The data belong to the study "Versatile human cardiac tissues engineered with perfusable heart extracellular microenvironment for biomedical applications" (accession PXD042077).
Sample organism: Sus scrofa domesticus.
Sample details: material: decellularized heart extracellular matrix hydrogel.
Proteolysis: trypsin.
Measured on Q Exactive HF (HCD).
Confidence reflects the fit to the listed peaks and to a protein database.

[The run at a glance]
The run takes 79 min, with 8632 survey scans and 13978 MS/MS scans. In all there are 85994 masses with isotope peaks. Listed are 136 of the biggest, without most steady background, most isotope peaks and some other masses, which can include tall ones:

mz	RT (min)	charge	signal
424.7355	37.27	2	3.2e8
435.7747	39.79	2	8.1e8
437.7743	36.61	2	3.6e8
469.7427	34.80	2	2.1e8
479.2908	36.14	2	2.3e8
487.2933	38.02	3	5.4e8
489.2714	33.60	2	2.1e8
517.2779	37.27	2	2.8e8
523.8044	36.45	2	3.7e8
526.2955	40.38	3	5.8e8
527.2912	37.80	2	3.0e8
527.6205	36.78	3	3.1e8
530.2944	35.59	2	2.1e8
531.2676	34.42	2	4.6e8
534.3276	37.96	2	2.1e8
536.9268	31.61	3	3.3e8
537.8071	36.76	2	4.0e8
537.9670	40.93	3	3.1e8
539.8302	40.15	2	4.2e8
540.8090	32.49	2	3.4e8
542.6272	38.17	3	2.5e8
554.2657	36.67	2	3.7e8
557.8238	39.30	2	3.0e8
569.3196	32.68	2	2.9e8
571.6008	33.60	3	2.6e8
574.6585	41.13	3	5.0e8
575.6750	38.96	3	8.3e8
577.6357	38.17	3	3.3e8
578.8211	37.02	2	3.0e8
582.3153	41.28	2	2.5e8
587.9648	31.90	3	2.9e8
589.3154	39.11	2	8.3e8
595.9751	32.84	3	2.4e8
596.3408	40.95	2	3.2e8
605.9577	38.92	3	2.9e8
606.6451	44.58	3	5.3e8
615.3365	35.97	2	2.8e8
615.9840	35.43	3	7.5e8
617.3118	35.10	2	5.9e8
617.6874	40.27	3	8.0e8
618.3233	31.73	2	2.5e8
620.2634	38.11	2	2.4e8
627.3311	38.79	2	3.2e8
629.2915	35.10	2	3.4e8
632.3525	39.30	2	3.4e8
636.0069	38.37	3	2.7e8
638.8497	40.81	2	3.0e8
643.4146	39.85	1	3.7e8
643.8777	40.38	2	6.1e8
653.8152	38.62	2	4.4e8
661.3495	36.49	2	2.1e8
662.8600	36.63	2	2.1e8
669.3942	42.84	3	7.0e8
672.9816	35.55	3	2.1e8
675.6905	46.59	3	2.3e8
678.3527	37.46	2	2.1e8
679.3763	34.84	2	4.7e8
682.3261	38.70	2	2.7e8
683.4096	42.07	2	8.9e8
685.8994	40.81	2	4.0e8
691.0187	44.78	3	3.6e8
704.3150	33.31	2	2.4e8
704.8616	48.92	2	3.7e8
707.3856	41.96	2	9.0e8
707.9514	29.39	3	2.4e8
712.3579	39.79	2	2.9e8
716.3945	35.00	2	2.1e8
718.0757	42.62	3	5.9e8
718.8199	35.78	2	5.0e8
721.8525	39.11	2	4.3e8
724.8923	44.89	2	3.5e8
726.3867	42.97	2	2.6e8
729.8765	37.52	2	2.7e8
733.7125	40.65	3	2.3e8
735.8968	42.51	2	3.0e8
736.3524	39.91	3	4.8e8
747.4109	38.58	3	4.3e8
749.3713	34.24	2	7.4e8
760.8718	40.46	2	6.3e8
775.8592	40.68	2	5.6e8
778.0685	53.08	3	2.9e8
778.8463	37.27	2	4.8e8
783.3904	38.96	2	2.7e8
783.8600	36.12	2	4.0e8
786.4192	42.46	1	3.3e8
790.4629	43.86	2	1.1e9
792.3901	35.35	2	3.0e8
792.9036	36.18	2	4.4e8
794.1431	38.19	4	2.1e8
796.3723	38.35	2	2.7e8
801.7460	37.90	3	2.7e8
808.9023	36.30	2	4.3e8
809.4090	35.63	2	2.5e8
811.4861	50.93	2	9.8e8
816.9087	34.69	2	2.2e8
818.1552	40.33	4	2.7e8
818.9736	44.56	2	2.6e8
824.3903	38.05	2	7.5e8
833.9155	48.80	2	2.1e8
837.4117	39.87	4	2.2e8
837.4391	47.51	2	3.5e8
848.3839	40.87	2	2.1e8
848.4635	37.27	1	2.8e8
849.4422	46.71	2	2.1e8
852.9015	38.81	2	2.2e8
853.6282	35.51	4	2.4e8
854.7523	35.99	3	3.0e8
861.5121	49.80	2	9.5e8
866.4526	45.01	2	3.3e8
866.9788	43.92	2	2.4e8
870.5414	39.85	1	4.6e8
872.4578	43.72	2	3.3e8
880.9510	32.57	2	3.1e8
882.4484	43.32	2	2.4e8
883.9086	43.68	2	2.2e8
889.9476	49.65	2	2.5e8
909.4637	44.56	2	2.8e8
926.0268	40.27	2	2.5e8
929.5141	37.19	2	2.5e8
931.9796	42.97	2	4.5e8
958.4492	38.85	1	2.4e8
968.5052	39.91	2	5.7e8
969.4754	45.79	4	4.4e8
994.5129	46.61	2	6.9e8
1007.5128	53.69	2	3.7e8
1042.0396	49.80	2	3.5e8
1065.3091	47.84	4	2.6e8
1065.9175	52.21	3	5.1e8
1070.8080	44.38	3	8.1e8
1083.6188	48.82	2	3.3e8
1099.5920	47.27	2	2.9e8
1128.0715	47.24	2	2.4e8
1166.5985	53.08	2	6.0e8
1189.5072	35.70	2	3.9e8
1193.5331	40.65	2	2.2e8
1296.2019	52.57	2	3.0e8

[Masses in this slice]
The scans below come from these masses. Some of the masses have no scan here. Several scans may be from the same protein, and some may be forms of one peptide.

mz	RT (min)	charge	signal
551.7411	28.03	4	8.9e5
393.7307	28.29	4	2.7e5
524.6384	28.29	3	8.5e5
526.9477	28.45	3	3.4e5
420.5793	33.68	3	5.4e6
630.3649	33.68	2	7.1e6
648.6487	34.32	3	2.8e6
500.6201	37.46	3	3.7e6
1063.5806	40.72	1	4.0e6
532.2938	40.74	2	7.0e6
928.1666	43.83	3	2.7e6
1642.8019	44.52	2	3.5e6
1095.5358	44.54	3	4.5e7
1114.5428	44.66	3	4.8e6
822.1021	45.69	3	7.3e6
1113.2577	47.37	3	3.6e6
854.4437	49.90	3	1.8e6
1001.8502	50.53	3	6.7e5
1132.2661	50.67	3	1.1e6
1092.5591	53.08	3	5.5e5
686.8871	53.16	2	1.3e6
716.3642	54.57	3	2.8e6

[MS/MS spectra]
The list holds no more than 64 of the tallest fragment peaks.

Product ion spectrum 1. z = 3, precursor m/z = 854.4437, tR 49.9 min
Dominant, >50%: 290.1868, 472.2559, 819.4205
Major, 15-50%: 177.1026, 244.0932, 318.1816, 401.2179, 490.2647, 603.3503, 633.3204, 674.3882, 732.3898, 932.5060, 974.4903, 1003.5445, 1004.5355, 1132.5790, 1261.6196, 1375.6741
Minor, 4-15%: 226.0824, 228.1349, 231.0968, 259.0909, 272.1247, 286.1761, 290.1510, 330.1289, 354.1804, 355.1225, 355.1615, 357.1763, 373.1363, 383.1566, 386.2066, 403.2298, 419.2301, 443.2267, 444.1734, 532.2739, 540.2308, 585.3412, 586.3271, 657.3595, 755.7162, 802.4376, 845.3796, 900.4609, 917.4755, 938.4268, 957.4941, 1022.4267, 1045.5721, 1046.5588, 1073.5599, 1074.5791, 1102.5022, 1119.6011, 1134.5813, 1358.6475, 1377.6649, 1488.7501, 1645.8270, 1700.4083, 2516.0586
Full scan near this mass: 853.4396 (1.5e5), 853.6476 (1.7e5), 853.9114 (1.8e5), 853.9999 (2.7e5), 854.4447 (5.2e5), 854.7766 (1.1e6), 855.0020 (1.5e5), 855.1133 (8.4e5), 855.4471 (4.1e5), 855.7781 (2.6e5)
Candidates:
1) (cam)-FLTALAQDGVINEEAISVTELDR	likely, 65%
From: Programmed cell death 6-interacting protein (PDCD6IP, A0A8D0Q6H0), if the peptide is right
Annotated peaks: a1 at 177.1026, internal IN at 228.1349, internal TE at 231.0968, internal QD at 244.0932, internal EE at 259.0909, internal DGV at 272.1247, internal LTA at 286.1761, y2 at 290.1510, a2 at 290.1868, b2 at 318.1816, internal EEA at 330.1289, internal NEE-H2O at 355.1225, internal INE at 357.1763, internal NEE at 373.1363, y3-NH3 at 386.2066, b3-H2O at 401.2179, y3 at 403.2298, b3 at 419.2301, internal NEEA at 444.1734, b4-H2O at 472.2559, b4 at 490.2647, y4 at 532.2739, b5-H2O at 585.3412, b5 at 603.3503, y5 at 633.3204, b6 at 674.3882, y6 at 732.3898, b7 at 802.4376, y7 at 819.4205, b8-NH3 at 900.4609, b8 at 917.4755, y8 at 932.5060, b9 at 974.4903, y9 at 1003.5445, a10 at 1045.5721, b10 at 1073.5599, y10 at 1132.5790, y11 at 1261.6196, y12-NH3 at 1358.6475, y12 at 1375.6741, y13 at 1488.7501

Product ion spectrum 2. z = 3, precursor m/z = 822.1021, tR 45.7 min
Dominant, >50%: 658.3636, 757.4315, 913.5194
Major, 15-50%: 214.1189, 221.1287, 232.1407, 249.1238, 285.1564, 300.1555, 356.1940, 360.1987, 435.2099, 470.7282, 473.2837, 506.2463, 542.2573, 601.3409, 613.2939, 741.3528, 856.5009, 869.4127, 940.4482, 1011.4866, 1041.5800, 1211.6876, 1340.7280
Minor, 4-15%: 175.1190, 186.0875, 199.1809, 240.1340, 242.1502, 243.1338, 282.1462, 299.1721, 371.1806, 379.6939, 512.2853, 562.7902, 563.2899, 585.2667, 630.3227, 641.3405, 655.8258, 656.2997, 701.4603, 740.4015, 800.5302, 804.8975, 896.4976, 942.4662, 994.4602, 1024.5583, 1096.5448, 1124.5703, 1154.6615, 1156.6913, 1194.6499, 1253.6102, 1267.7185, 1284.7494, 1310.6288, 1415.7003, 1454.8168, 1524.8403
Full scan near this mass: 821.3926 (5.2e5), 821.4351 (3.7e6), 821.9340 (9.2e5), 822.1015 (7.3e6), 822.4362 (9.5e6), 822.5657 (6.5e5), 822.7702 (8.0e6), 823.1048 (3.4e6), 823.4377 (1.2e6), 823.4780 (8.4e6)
Candidates: no reliable match

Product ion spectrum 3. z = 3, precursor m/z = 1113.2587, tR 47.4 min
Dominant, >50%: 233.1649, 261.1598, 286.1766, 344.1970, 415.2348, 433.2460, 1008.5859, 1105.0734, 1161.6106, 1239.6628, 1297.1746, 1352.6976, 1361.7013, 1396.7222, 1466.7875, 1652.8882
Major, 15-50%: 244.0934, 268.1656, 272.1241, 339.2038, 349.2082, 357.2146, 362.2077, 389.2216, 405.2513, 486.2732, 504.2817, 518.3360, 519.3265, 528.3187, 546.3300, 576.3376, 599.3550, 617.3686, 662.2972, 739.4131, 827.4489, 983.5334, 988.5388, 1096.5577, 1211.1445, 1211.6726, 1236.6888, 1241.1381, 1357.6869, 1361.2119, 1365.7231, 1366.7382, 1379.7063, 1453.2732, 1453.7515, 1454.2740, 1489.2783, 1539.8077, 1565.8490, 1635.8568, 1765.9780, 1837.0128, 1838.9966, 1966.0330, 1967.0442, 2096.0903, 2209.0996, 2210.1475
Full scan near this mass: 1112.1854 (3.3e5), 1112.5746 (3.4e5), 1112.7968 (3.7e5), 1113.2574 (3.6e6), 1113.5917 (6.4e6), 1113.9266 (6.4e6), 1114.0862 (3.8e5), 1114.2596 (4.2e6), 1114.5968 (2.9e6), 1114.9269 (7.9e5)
Candidates:
1) FLTALAQDGVINEEAISVTELDRIYGGLTTK	confident, 99%
From: Programmed cell death 6-interacting protein (PDCD6IP, A0A8D0Q6H0)
Annotated peaks: a2 at 233.1649, internal QD at 244.0934, b2 at 261.1598, internal LTA-H2O at 268.1656, internal DGV at 272.1241, internal LTA at 286.1766, b3-H2O at 344.1970, y3 at 349.2082, internal TALA at 357.2146, b3 at 362.2077, a4 at 405.2513, b4-H2O at 415.2348, b4 at 433.2460, a5 at 518.3360, b5-H2O at 528.3187, b5 at 546.3300, y6 at 576.3376, b6-H2O at 599.3550, b6 at 617.3686, y18 2+ at 983.5334, y9 at 1008.5859, y20-NH3 2+ at 1096.5577, y20 2+ at 1105.0734, y21 2+ at 1161.6106, y22 2+ at 1211.1445, y11 at 1236.6888, y23 2+ at 1239.6628, y24 2+ at 1297.1746, y25-NH3 2+ at 1352.6976, y25 2+ at 1361.2119, y12 at 1365.7231, y12 isotope at 1366.7382, y26 2+ at 1396.7222, y27 2+ at 1453.2732, y13 at 1466.7875, y14 at 1565.8490, y15-NH3 at 1635.8568, y15 at 1652.8882, y16 at 1765.9780, y17 at 1837.0128, y18 at 1966.0330, y18 isotope at 1967.0442

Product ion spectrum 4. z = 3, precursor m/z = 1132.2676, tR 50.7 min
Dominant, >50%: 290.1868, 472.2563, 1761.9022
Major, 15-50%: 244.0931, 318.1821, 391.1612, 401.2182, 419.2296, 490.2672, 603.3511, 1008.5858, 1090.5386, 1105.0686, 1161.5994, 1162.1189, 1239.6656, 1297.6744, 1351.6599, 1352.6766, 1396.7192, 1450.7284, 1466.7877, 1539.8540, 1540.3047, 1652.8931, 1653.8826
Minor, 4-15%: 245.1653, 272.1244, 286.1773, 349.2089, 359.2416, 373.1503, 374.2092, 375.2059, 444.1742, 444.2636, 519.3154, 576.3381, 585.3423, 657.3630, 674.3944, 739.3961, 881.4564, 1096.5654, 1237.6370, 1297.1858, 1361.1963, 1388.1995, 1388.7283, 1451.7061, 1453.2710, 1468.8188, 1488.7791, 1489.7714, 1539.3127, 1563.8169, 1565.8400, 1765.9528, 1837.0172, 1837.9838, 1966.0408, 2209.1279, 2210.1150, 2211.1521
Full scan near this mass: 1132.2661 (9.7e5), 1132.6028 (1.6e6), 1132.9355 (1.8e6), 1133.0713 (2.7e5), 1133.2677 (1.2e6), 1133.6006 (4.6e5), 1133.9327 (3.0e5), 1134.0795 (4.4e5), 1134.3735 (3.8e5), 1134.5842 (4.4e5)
Against scan 3, the neutral mass is about 57.03 Da heavier. Shared peaks include that scan's y18, y20 2+, y21 2+, y23 2+, y24 2+, y25 2+, y26 2+ and y27 2+. Moved by the same mass: that scan's b2 to 318.1821, b3 to 419.2296, b4 to 490.2672, b5 to 603.3511, b6 to 674.3944.
Candidates:
1) (cam)-FLTALAQDGVINEEAISVTELDRIYGGLTTK	possible, 55%
From: Programmed cell death 6-interacting protein (PDCD6IP, A0A8D0Q6H0), if the peptide is right
Annotated peaks: internal QD at 244.0931, internal DGV at 272.1244, internal LTA at 286.1773, a2 at 290.1868, b2 at 318.1821, y3 at 349.2089, b3-H2O at 401.2182, b3 at 419.2296, internal NEEA at 444.1742, b4-H2O at 472.2563, b4 at 490.2672, y5 at 519.3154, y6 at 576.3381, b5-H2O at 585.3423, b5 at 603.3511, b6 at 674.3944, y7 at 739.3961, y9 at 1008.5858, y20-NH3 2+ at 1096.5654, y20 2+ at 1105.0686, y21 2+ at 1161.5994, y23 2+ at 1239.6656, y24 2+ at 1297.1858, y25-NH3 2+ at 1352.6766, y25 2+ at 1361.1963, y26-NH3 2+ at 1388.1995, y26 2+ at 1396.7192, y27 2+ at 1453.2710, y13 at 1466.7877, y28 2+ at 1488.7791, y29 2+ at 1539.3127, y14 at 1565.8400, y15 at 1652.8931, y15 isotope at 1653.8826, y16 at 1765.9528, y17 at 1837.0172, y18 at 1966.0408, y20 at 2209.1279, y20 isotope at 2210.1150

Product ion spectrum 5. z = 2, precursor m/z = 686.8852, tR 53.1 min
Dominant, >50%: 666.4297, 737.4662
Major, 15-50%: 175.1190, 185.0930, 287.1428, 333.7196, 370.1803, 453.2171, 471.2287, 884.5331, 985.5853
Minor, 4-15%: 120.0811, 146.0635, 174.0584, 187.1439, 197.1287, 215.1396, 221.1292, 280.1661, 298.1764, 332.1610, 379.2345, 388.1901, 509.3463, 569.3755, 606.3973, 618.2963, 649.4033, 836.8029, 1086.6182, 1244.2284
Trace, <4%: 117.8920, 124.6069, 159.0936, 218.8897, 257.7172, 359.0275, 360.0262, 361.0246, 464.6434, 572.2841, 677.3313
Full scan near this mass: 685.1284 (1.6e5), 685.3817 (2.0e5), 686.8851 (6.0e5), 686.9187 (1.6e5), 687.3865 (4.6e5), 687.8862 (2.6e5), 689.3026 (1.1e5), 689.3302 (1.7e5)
Candidates:
1) (ac)-MLTTFAPPALLR	confident, 99%
From: Proline rich basic protein 1 (PROB1, A0A8D1AE57)
Annotated peaks: F immonium at 120.0811, a1 at 146.0635, b1 at 174.0584, y1 at 175.1190, internal LT-CO at 187.1439, internal LT-H2O at 197.1287, internal LT at 215.1396, b2 at 287.1428, y6 2+ at 333.7196, b3-H2O at 370.1803, internal PPAL at 379.2345, b3 at 388.1901, b4-H2O at 471.2287, y5 at 569.3755, b5-H2O at 618.2963, y6-NH3 at 649.4033, y6 at 666.4297, y7 at 737.4662, y8 at 884.5331, y9 at 985.5853

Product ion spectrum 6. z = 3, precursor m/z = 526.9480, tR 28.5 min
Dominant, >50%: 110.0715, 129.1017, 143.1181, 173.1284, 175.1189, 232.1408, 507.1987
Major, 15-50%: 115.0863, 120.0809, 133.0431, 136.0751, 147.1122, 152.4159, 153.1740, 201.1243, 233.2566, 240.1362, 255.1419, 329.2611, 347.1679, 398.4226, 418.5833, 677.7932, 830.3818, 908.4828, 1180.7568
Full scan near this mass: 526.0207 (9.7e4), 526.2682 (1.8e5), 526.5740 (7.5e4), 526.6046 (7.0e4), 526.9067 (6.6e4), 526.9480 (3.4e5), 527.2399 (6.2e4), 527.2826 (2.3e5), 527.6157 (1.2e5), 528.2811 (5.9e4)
Candidates: unknown

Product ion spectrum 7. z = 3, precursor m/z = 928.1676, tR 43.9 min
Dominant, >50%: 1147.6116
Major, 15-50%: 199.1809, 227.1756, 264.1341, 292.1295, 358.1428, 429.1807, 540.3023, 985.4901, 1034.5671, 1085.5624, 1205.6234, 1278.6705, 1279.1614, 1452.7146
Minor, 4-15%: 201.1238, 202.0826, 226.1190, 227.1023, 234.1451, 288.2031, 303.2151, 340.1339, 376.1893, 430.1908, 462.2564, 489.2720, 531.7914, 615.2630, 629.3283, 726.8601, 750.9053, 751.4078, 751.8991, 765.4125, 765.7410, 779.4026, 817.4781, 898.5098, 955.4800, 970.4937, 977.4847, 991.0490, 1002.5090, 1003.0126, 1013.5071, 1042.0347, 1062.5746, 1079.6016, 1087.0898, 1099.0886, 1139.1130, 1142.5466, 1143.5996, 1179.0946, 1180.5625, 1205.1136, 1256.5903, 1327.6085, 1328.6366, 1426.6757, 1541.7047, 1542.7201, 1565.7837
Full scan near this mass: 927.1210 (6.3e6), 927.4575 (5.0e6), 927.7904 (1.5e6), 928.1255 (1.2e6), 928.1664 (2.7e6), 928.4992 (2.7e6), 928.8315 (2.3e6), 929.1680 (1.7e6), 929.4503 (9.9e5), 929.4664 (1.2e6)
Candidates:
1) LLFDPESGQYVEVLLPPSPSVPSRR	probable, 90%
From: Proline rich basic protein 1 (PROB1, A0A8D1AE57)
Annotated peaks: a2 at 199.1809, b2 at 227.1756, internal LFD at 376.1893, b4 at 489.2720, y10-NH3 2+ at 531.7914, y10 2+ at 540.3023, y16 2+ at 898.5098, y18 2+ at 991.0490, y19 2+ at 1034.5671, y10-NH3 at 1062.5746, y10 at 1079.6016, y20 2+ at 1099.0886, y21 2+ at 1147.6116, y23 2+ at 1278.6705, y23 2+ isotope at 1279.1614

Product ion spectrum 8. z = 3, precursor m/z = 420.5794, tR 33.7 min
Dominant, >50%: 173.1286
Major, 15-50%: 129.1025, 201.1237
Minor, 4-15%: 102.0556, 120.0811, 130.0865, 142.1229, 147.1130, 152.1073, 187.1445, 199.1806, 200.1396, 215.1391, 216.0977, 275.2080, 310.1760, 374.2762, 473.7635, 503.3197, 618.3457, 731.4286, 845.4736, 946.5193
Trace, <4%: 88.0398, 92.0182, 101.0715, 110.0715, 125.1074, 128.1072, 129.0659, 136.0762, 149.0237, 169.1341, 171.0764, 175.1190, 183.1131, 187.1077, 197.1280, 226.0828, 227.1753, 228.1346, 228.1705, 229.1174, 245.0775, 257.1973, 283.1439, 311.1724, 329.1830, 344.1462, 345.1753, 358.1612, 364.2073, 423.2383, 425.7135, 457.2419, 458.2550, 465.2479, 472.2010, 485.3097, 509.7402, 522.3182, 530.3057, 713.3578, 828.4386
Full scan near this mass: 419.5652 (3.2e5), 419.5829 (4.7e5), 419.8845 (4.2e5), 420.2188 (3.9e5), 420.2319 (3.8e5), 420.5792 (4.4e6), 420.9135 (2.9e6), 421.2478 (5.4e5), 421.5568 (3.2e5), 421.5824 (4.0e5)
Candidates:
1) SLLTNLDEVKK	confident, 99%
From: Programmed cell death 6-interacting protein (PDCD6IP, A0A8D0Q6H0)
Annotated peaks: D immonium at 88.0398, E immonium at 102.0556, y1-H2O at 129.1025, y1-NH3 at 130.0865, y1 at 147.1130, a2 at 173.1286, b2-H2O at 183.1131, internal LT-CO at 187.1445, internal LT-H2O at 197.1280, internal LL-CO at 199.1806, internal NL-CO at 200.1396, b2 at 201.1237, internal LT at 215.1391, internal TN at 216.0977, internal LL at 227.1753, internal NL at 228.1346, internal VK at 228.1705, internal LD at 229.1174, internal DE at 245.0775, y2-H2O at 257.1973, y2 at 275.2080, internal LTN-H2O at 311.1724, internal LTN at 329.1830, internal DEV at 344.1462, internal LDE at 358.1612, y3 at 374.2762, y7 2+ at 423.2383, y8-NH3 2+ at 465.2479, internal NLDE at 472.2010, y8 2+ at 473.7635, y4-H2O at 485.3097, y4 at 503.3197, y9 2+ at 530.3057, y5 at 618.3457, y6 at 731.4286, y7-NH3 at 828.4386, y7 at 845.4736, y8 at 946.5193

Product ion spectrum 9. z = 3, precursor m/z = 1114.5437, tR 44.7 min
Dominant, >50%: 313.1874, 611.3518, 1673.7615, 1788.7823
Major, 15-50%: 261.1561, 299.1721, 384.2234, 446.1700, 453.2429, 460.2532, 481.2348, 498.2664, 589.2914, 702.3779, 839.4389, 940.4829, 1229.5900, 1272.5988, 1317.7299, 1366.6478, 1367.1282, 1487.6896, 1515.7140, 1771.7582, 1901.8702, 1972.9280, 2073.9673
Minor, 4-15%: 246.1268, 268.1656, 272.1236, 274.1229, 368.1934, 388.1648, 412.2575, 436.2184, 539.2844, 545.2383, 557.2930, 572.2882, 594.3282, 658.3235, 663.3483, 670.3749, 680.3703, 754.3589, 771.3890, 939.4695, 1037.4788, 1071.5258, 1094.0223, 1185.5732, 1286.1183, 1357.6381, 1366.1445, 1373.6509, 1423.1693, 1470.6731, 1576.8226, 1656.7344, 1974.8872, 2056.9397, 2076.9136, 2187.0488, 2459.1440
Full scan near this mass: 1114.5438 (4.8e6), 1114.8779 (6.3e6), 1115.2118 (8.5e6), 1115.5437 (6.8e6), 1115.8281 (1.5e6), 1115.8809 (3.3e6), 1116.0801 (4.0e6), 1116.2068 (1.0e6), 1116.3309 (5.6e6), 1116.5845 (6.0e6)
Candidates:
1) (cam)-AAIANLC(cam)IGDVITAIDGENTSNMTHLEAQNK	likely, 65%
From: PDZ and LIM domain 1 (PDLIM1, A0A8D1IC98), if the peptide is right
Annotated peaks: internal LC(cam)-CO at 246.1268, y2 at 261.1561, internal GDV at 272.1236, internal LC(cam) at 274.1229, internal IAN at 299.1721, b3 at 313.1874, b4 at 384.2234, internal NLC(cam) at 388.1648, internal IANL at 412.2575, internal C(cam)IGD at 446.1700, y4 at 460.2532, b5-NH3 at 481.2348, b5 at 498.2664, y5 at 589.2914, b6-NH3 at 594.3282, b6 at 611.3518, y6 at 702.3779, b7-NH3 at 754.3589, b7 at 771.3890, y7 at 839.4389, y8 at 940.4829, y19 2+ at 1037.4788, y9 at 1071.5258, y20 2+ at 1094.0223, y10 at 1185.5732, y23 2+ at 1229.5900, y11 at 1272.5988, y24 2+ at 1286.1183, y25-NH3 2+ at 1357.6381, y25 2+ at 1366.1445, y25 2+ isotope at 1366.6478, y12 at 1373.6509, y13-NH3 at 1470.6731, y13 at 1487.6896, y15-NH3 at 1656.7344, y15 at 1673.7615, y16-NH3 at 1771.7582, y16 at 1788.7823, y17 at 1901.8702, y18 at 1972.9280, y19-NH3 at 2056.9397, y19 at 2073.9673, y20 at 2187.0488

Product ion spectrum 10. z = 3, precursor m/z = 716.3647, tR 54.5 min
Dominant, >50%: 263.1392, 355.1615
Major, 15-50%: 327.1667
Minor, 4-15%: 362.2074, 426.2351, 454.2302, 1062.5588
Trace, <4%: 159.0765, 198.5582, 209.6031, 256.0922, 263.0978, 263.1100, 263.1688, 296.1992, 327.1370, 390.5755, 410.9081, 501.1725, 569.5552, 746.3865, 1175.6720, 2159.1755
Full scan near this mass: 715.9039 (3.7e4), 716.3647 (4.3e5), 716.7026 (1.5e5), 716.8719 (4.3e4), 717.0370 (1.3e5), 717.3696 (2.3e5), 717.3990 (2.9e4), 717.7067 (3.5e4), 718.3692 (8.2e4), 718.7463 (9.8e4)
Candidates:
1) (pyro)-QTAAVALC(cam)QLAAYSPGKVC(cam)R	possible, 60%
From: Zinc finger protein 750 (A0A8D1RTI9), if the peptide is right
Annotated peaks: a4 at 327.1667, b4 at 355.1615, a5 at 426.2351, b5 at 454.2302

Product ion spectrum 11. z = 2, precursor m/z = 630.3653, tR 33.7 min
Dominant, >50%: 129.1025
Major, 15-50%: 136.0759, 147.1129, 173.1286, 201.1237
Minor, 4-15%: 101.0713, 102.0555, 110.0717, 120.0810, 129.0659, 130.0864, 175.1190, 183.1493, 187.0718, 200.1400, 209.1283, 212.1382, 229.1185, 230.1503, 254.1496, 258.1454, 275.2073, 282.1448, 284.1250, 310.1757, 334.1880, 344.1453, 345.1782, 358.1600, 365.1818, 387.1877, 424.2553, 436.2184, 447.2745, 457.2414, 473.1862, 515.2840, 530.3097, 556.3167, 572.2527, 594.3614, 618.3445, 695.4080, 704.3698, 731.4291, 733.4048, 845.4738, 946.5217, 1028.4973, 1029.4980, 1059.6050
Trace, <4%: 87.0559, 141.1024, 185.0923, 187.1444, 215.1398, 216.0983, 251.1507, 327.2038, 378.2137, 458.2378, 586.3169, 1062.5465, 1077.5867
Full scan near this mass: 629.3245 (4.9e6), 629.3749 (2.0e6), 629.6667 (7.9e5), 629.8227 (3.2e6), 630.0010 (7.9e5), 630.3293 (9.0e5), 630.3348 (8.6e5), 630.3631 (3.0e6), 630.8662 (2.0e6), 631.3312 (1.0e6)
Same neutral mass as scan 8, in a different charge state and at about the same time. The peaks in common include that scan's b2, y1, y2, y5, y6, y7, y8 and y9 2+.
Candidates:
1) SLLTNLDEVKK	confident, 99%
From: Programmed cell death 6-interacting protein (PDCD6IP, A0A8D0Q6H0)
Annotated peaks: N immonium at 87.0559, E immonium at 102.0555, y1-H2O at 129.1025, y1-NH3 at 130.0864, y1 at 147.1129, a2 at 173.1286, b2 at 201.1237, y2 at 275.2073, internal DEV at 344.1453, internal LDE at 358.1600, y9 2+ at 530.3097, y5 at 618.3445, y6 at 731.4291, y7 at 845.4738, y8 at 946.5217, y9 at 1059.6050

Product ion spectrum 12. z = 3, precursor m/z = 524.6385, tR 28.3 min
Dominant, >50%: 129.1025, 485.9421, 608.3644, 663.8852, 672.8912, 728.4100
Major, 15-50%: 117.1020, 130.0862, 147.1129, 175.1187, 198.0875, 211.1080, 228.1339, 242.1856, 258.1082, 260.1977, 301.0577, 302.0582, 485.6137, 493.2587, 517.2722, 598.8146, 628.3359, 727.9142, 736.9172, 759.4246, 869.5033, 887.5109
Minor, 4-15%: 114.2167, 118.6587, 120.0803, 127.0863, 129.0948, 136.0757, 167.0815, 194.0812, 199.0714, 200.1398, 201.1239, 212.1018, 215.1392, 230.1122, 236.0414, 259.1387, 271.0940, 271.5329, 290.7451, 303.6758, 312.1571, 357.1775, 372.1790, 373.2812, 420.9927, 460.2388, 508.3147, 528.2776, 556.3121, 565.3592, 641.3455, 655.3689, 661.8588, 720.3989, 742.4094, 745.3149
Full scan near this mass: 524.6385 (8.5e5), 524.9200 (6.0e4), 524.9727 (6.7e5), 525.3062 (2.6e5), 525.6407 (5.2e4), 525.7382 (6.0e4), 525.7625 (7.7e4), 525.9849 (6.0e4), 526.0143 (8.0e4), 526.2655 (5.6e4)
Candidates:
1) VQESLKKQEELLK	confident, 99%
From: Programmed cell death 6-interacting protein (PDCD6IP, A0A8D0Q6H0)
Annotated peaks: y1-H2O at 129.1025, y1-NH3 at 130.0862, y1 at 147.1129, a2 at 200.1398, internal SL at 201.1239, b2-NH3 at 211.1080, b2 at 228.1339, internal QE-CO at 230.1122, y2-H2O at 242.1856, internal QE at 258.1082, y2 at 260.1977, b3 at 357.1775, internal EEL at 372.1790, y3 at 373.2812, y8 2+ at 508.3147, y10 2+ at 608.3644, y11-H2O 2+ at 663.8852, y11 2+ at 672.8912, y12-H2O 2+ at 727.9142, y12-NH3 2+ at 728.4100, y12 2+ at 736.9172, y6-NH3 at 742.4094, y6 at 759.4246, y7-H2O at 869.5033, y7 at 887.5109

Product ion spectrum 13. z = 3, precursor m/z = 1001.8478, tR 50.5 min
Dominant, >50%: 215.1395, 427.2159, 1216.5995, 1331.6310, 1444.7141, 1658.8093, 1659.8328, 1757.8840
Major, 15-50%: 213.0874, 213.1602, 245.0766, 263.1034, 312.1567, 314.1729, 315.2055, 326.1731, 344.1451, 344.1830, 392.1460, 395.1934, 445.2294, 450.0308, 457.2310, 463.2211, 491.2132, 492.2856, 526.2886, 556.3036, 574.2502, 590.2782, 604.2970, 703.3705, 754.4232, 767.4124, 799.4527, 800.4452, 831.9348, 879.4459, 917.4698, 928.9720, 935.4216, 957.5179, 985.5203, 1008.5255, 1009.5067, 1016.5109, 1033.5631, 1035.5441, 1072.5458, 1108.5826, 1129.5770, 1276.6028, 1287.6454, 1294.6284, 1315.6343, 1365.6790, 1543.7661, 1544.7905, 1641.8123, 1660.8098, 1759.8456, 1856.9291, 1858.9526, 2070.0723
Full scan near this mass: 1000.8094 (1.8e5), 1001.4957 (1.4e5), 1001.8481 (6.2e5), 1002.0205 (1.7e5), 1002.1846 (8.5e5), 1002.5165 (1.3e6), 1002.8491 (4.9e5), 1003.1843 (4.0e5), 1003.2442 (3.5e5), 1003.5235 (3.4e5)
Candidates:
1) TLETVFDEVIVVDVLDSGDSAH(cam)LTLMK	likely, 70%
From: glycogenin glucosyltransferase (A0A480PWJ1), if the peptide is right
Annotated peaks: internal VI at 213.1602, b2 at 215.1395, internal DE at 245.0766, internal FD at 263.1034, internal VVD at 314.1729, b3-H2O at 326.1731, internal DEV at 344.1451, b3 at 344.1830, internal FDE at 392.1460, b4-H2O at 427.2159, b4 at 445.2294, internal DEVI at 457.2310, internal TVFD at 463.2211, internal VFDE at 491.2132, y4 at 492.2856, b5-H2O at 526.2886, y6 at 799.4527, y16 2+ at 879.4459, y17 2+ at 928.9720, y8 at 957.5179, y18 2+ at 985.5203, y9 at 1072.5458, y10 at 1129.5770, y11 at 1216.5995, y12 at 1331.6310, y13 at 1444.7141, y14 at 1543.7661, y15 at 1658.8093, y16 at 1757.8840, y17 at 1856.9291

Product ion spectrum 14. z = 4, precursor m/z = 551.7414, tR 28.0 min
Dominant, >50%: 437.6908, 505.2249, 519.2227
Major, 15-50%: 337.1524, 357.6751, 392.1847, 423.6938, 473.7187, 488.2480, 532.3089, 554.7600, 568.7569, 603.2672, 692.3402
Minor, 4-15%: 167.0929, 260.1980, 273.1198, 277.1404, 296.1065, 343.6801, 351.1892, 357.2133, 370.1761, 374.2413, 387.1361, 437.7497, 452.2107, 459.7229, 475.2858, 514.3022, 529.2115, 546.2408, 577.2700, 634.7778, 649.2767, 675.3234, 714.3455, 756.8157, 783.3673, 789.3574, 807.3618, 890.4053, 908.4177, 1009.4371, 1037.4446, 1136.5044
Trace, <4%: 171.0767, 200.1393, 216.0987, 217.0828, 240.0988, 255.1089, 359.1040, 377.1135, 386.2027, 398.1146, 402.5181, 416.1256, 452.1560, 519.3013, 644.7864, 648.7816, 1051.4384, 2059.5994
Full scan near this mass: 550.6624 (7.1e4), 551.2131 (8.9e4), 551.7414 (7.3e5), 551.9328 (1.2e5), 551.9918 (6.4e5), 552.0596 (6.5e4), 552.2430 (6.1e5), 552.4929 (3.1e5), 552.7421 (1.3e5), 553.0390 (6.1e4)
Candidates:
1) (cam)-HRHPEC(cam)YVC(cam)TDC(cam)GTNLK	possible, 40%
2) H(cam)RHPEC(cam)YVC(cam)TDC(cam)GTNLK	unlikely, 25%
3) HRH(cam)PEC(cam)YVC(cam)TDC(cam)GTNLK	unlikely, 10%
The peaks do not settle the modification site.
From: PDZ and LIM domain 1 (PDLIM1, A0A8D1IC98), if the peptide is right
Annotated peaks (top candidate): a1 at 167.0929, internal TN at 216.0987, internal TD at 217.0828, internal GTN-H2O at 255.1089, y2 at 260.1980, internal GTN at 273.1198, b2 at 351.1892, y3-NH3 at 357.2133, b5 2+ at 357.6751, internal C(cam)TD-H2O at 359.1040, y3 at 374.2413, internal C(cam)TD at 377.1135, internal GTNL at 386.2027, internal PEC(cam) at 387.1361, b6 2+ at 437.6908, y4 at 475.2858, b3 at 488.2480, y5-H2O at 514.3022, b7 2+ at 519.2227, y5 at 532.3089, b8 2+ at 568.7569, b9 2+ at 648.7816, y6-NH3 at 675.3234, y6 at 692.3402, b5 at 714.3455, b11 2+ at 756.8157, y7-H2O at 789.3574, y7 at 807.3618, y8-H2O at 890.4053, y8 at 908.4177, a7 at 1009.4371, b7 at 1037.4446, b8 at 1136.5044

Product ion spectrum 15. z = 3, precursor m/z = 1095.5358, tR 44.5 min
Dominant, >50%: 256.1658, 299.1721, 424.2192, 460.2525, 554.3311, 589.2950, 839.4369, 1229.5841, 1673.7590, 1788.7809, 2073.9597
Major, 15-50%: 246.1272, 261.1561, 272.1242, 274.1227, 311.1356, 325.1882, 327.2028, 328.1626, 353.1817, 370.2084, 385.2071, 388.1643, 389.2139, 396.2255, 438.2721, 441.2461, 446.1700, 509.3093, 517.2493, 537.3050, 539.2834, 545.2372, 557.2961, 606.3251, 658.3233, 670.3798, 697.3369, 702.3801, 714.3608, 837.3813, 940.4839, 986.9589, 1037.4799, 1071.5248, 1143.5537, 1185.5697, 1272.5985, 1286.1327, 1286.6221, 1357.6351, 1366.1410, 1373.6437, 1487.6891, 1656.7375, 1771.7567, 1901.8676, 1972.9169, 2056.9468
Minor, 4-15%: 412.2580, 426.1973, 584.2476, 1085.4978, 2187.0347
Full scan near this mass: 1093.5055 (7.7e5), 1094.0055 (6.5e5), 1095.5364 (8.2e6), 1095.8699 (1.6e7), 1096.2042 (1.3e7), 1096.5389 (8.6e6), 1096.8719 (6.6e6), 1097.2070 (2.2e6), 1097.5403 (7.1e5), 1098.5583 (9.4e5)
Candidates:
1) AAIANLC(cam)IGDVITAIDGENTSNMTHLEAQNK	confident, 99%
From: PDZ and LIM domain 1 (PDLIM1, A0A8D1IC98)
Annotated peaks: internal LC(cam)-CO at 246.1272, b3 at 256.1658, y2 at 261.1561, internal GDV at 272.1242, internal LC(cam) at 274.1227, internal IAN at 299.1721, b4 at 327.2028, internal AIAN at 370.2084, internal IGDV at 385.2071, internal NLC(cam) at 388.1643, y3 at 389.2139, internal IANL at 412.2580, b5-NH3 at 424.2192, b5 at 441.2461, internal C(cam)IGD at 446.1700, y4 at 460.2525, b6-NH3 at 537.3050, b6 at 554.3311, y5 at 589.2950, b7-NH3 at 697.3369, y6 at 702.3801, b7 at 714.3608, y15 2+ at 837.3813, y7 at 839.4369, y8 at 940.4839, y18 2+ at 986.9589, y19 2+ at 1037.4799, y9 at 1071.5248, y20-NH3 2+ at 1085.4978, y21 2+ at 1143.5537, y10 at 1185.5697, y23 2+ at 1229.5841, y11 at 1272.5985, y24 2+ at 1286.1327, y25-NH3 2+ at 1357.6351, y25 2+ at 1366.1410, y12 at 1373.6437, y13 at 1487.6891, y15-NH3 at 1656.7375, y15 at 1673.7590, y16-NH3 at 1771.7567, y16 at 1788.7809, y17 at 1901.8676, y18 at 1972.9169, y19 at 2073.9597, y20 at 2187.0347

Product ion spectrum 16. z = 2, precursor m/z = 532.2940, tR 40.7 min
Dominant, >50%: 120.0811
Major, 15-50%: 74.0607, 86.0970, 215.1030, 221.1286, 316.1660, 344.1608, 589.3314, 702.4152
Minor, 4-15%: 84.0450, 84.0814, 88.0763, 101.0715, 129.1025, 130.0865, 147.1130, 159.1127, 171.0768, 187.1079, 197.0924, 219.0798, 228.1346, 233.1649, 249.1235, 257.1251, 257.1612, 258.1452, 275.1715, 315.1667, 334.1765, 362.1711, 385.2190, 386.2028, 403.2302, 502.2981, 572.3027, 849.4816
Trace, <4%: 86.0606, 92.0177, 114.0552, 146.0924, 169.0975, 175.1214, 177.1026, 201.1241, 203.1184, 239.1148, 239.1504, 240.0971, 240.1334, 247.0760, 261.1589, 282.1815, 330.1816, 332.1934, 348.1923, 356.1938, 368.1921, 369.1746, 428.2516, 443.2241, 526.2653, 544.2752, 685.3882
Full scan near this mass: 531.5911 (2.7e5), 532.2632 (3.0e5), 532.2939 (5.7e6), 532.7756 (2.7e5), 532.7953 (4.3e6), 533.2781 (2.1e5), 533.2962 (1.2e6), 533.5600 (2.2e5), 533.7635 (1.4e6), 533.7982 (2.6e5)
Candidates:
1) (ac)-ATFISVQQK	confident, 99%
From: Programmed cell death 6-interacting protein (PDCD6IP, A0A8D0Q6H0)
Annotated peaks: T immonium at 74.0607, Q-NH3 immonium at 84.0450, K-NH3 immonium at 84.0814, a1 at 86.0606, L/I immonium at 86.0970, Q immonium at 101.0715, b1 at 114.0552, F immonium at 120.0811, y1-H2O at 129.1025, y1-NH3 at 130.0865, y1 at 147.1130, a2 at 187.1079, b2-H2O at 197.0924, internal IS at 201.1241, b2 at 215.1030, internal TF-CO at 221.1286, internal VQ at 228.1346, internal FI-CO at 233.1649, internal TF at 249.1235, internal QQ at 257.1251, y2-H2O at 257.1612, y2-NH3 at 258.1452, internal FI at 261.1589, y2 at 275.1715, internal SVQ at 315.1667, internal FIS-H2O at 330.1816, a3 at 334.1765, b3-H2O at 344.1608, internal FIS at 348.1923, internal VQQ at 356.1938, b3 at 362.1711, y3-H2O at 385.2190, y3-NH3 at 386.2028, y3 at 403.2302, internal ISVQ at 428.2516, internal SVQQ at 443.2241, y4 at 502.2981, b5-H2O at 544.2752, y5-NH3 at 572.3027, y5 at 589.3314, y6-NH3 at 685.3882, y6 at 702.4152, y7 at 849.4816

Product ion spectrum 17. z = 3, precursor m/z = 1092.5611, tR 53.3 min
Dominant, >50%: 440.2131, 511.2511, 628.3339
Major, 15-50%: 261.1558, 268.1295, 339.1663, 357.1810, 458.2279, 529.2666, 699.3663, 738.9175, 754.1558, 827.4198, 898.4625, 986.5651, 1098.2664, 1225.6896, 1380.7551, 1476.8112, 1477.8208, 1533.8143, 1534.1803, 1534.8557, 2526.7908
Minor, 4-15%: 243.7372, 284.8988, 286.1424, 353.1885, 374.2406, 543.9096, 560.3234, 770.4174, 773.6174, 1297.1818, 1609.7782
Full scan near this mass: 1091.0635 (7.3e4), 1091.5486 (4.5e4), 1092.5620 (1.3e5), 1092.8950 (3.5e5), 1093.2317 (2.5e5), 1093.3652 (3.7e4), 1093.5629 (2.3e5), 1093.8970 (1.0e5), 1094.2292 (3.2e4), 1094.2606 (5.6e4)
Candidates:
1) (ac)-AATATAVAAGAGATAGAESAEGPPGPAAALELWLNK	probable, 90%
From: Golgi associated, gamma adaptin ear containing, ARF binding protein 2 (A0A8D1L969)
Annotated peaks: y2 at 261.1558, b3-H2O at 268.1295, b3 at 286.1424, b4-H2O at 339.1663, b4 at 357.1810, y3 at 374.2406, b5-H2O at 440.2131, b5 at 458.2279, b6-H2O at 511.2511, b6 at 529.2666, y4 at 560.3234, b7 at 628.3339, b8 at 699.3663, y14 2+ at 738.9175, b9 at 770.4174, b10 at 827.4198, b11 at 898.4625, y8 at 986.5651, y11 at 1225.6896, y14 at 1476.8112, y14 isotope at 1477.8208, y15 at 1533.8143

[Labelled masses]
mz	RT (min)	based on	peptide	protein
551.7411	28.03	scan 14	(cam)-HRHPEC(cam)YVC(cam)TDC(cam)GTNLK (only a guess)	PDLIM1, if the peptide is right
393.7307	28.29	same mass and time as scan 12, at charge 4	VQESLKKQEELLK	PDCD6IP
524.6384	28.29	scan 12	VQESLKKQEELLK	PDCD6IP
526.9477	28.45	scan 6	unknown	-
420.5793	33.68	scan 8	SLLTNLDEVKK	PDCD6IP
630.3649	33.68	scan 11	SLLTNLDEVKK	PDCD6IP
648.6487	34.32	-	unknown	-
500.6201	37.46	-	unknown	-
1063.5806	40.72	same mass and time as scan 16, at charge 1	(ac)-ATFISVQQK	PDCD6IP
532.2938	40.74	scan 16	(ac)-ATFISVQQK	PDCD6IP
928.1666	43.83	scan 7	LLFDPESGQYVEVLLPPSPSVPSRR	PROB1
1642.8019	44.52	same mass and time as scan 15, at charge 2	AAIANLC(cam)IGDVITAIDGENTSNMTHLEAQNK	PDLIM1
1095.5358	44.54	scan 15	AAIANLC(cam)IGDVITAIDGENTSNMTHLEAQNK	PDLIM1
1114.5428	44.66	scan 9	(cam)-AAIANLC(cam)IGDVITAIDGENTSNMTHLEAQNK (uncertain)	PDLIM1, if the peptide is right
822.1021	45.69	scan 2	unknown	-
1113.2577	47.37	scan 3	FLTALAQDGVINEEAISVTELDRIYGGLTTK	PDCD6IP
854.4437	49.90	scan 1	(cam)-FLTALAQDGVINEEAISVTELDR (uncertain)	PDCD6IP, if the peptide is right
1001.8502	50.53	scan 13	TLETVFDEVIVVDVLDSGDSAH(cam)LTLMK (uncertain)	glycogenin glucosyltransferase (A0A480PWJ1), if the peptide is right
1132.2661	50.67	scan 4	(cam)-FLTALAQDGVINEEAISVTELDRIYGGLTTK (uncertain)	PDCD6IP, if the peptide is right
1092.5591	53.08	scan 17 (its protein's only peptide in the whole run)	(ac)-AATATAVAAGAGATAGAESAEGPPGPAAALELWLNK	Golgi associated, gamma adaptin ear containing, ARF binding protein 2 (A0A8D1L969) (rests on one peptide)
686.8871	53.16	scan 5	(ac)-MLTTFAPPALLR	PROB1
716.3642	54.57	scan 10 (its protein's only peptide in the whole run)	(pyro)-QTAAVALC(cam)QLAAYSPGKVC(cam)R (uncertain)	Zinc finger protein 750 (A0A8D1RTI9), if the peptide is right (rests on one peptide)

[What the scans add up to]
- Scans 3, 8, 11, 12 and 16: 4 peptides of Programmed cell death 6-interacting protein (PDCD6IP, A0A8D0Q6H0). These scans cover residues 2-10, 559-569 and 589-632 of its 885 residues. Scans 1 and 4 may belong here too.
- Scans 5 and 7: 2 peptides of Proline rich basic protein 1 (PROB1, A0A8D1AE57). These scans cover residues 1-12 and 907-931 of its 1019 residues.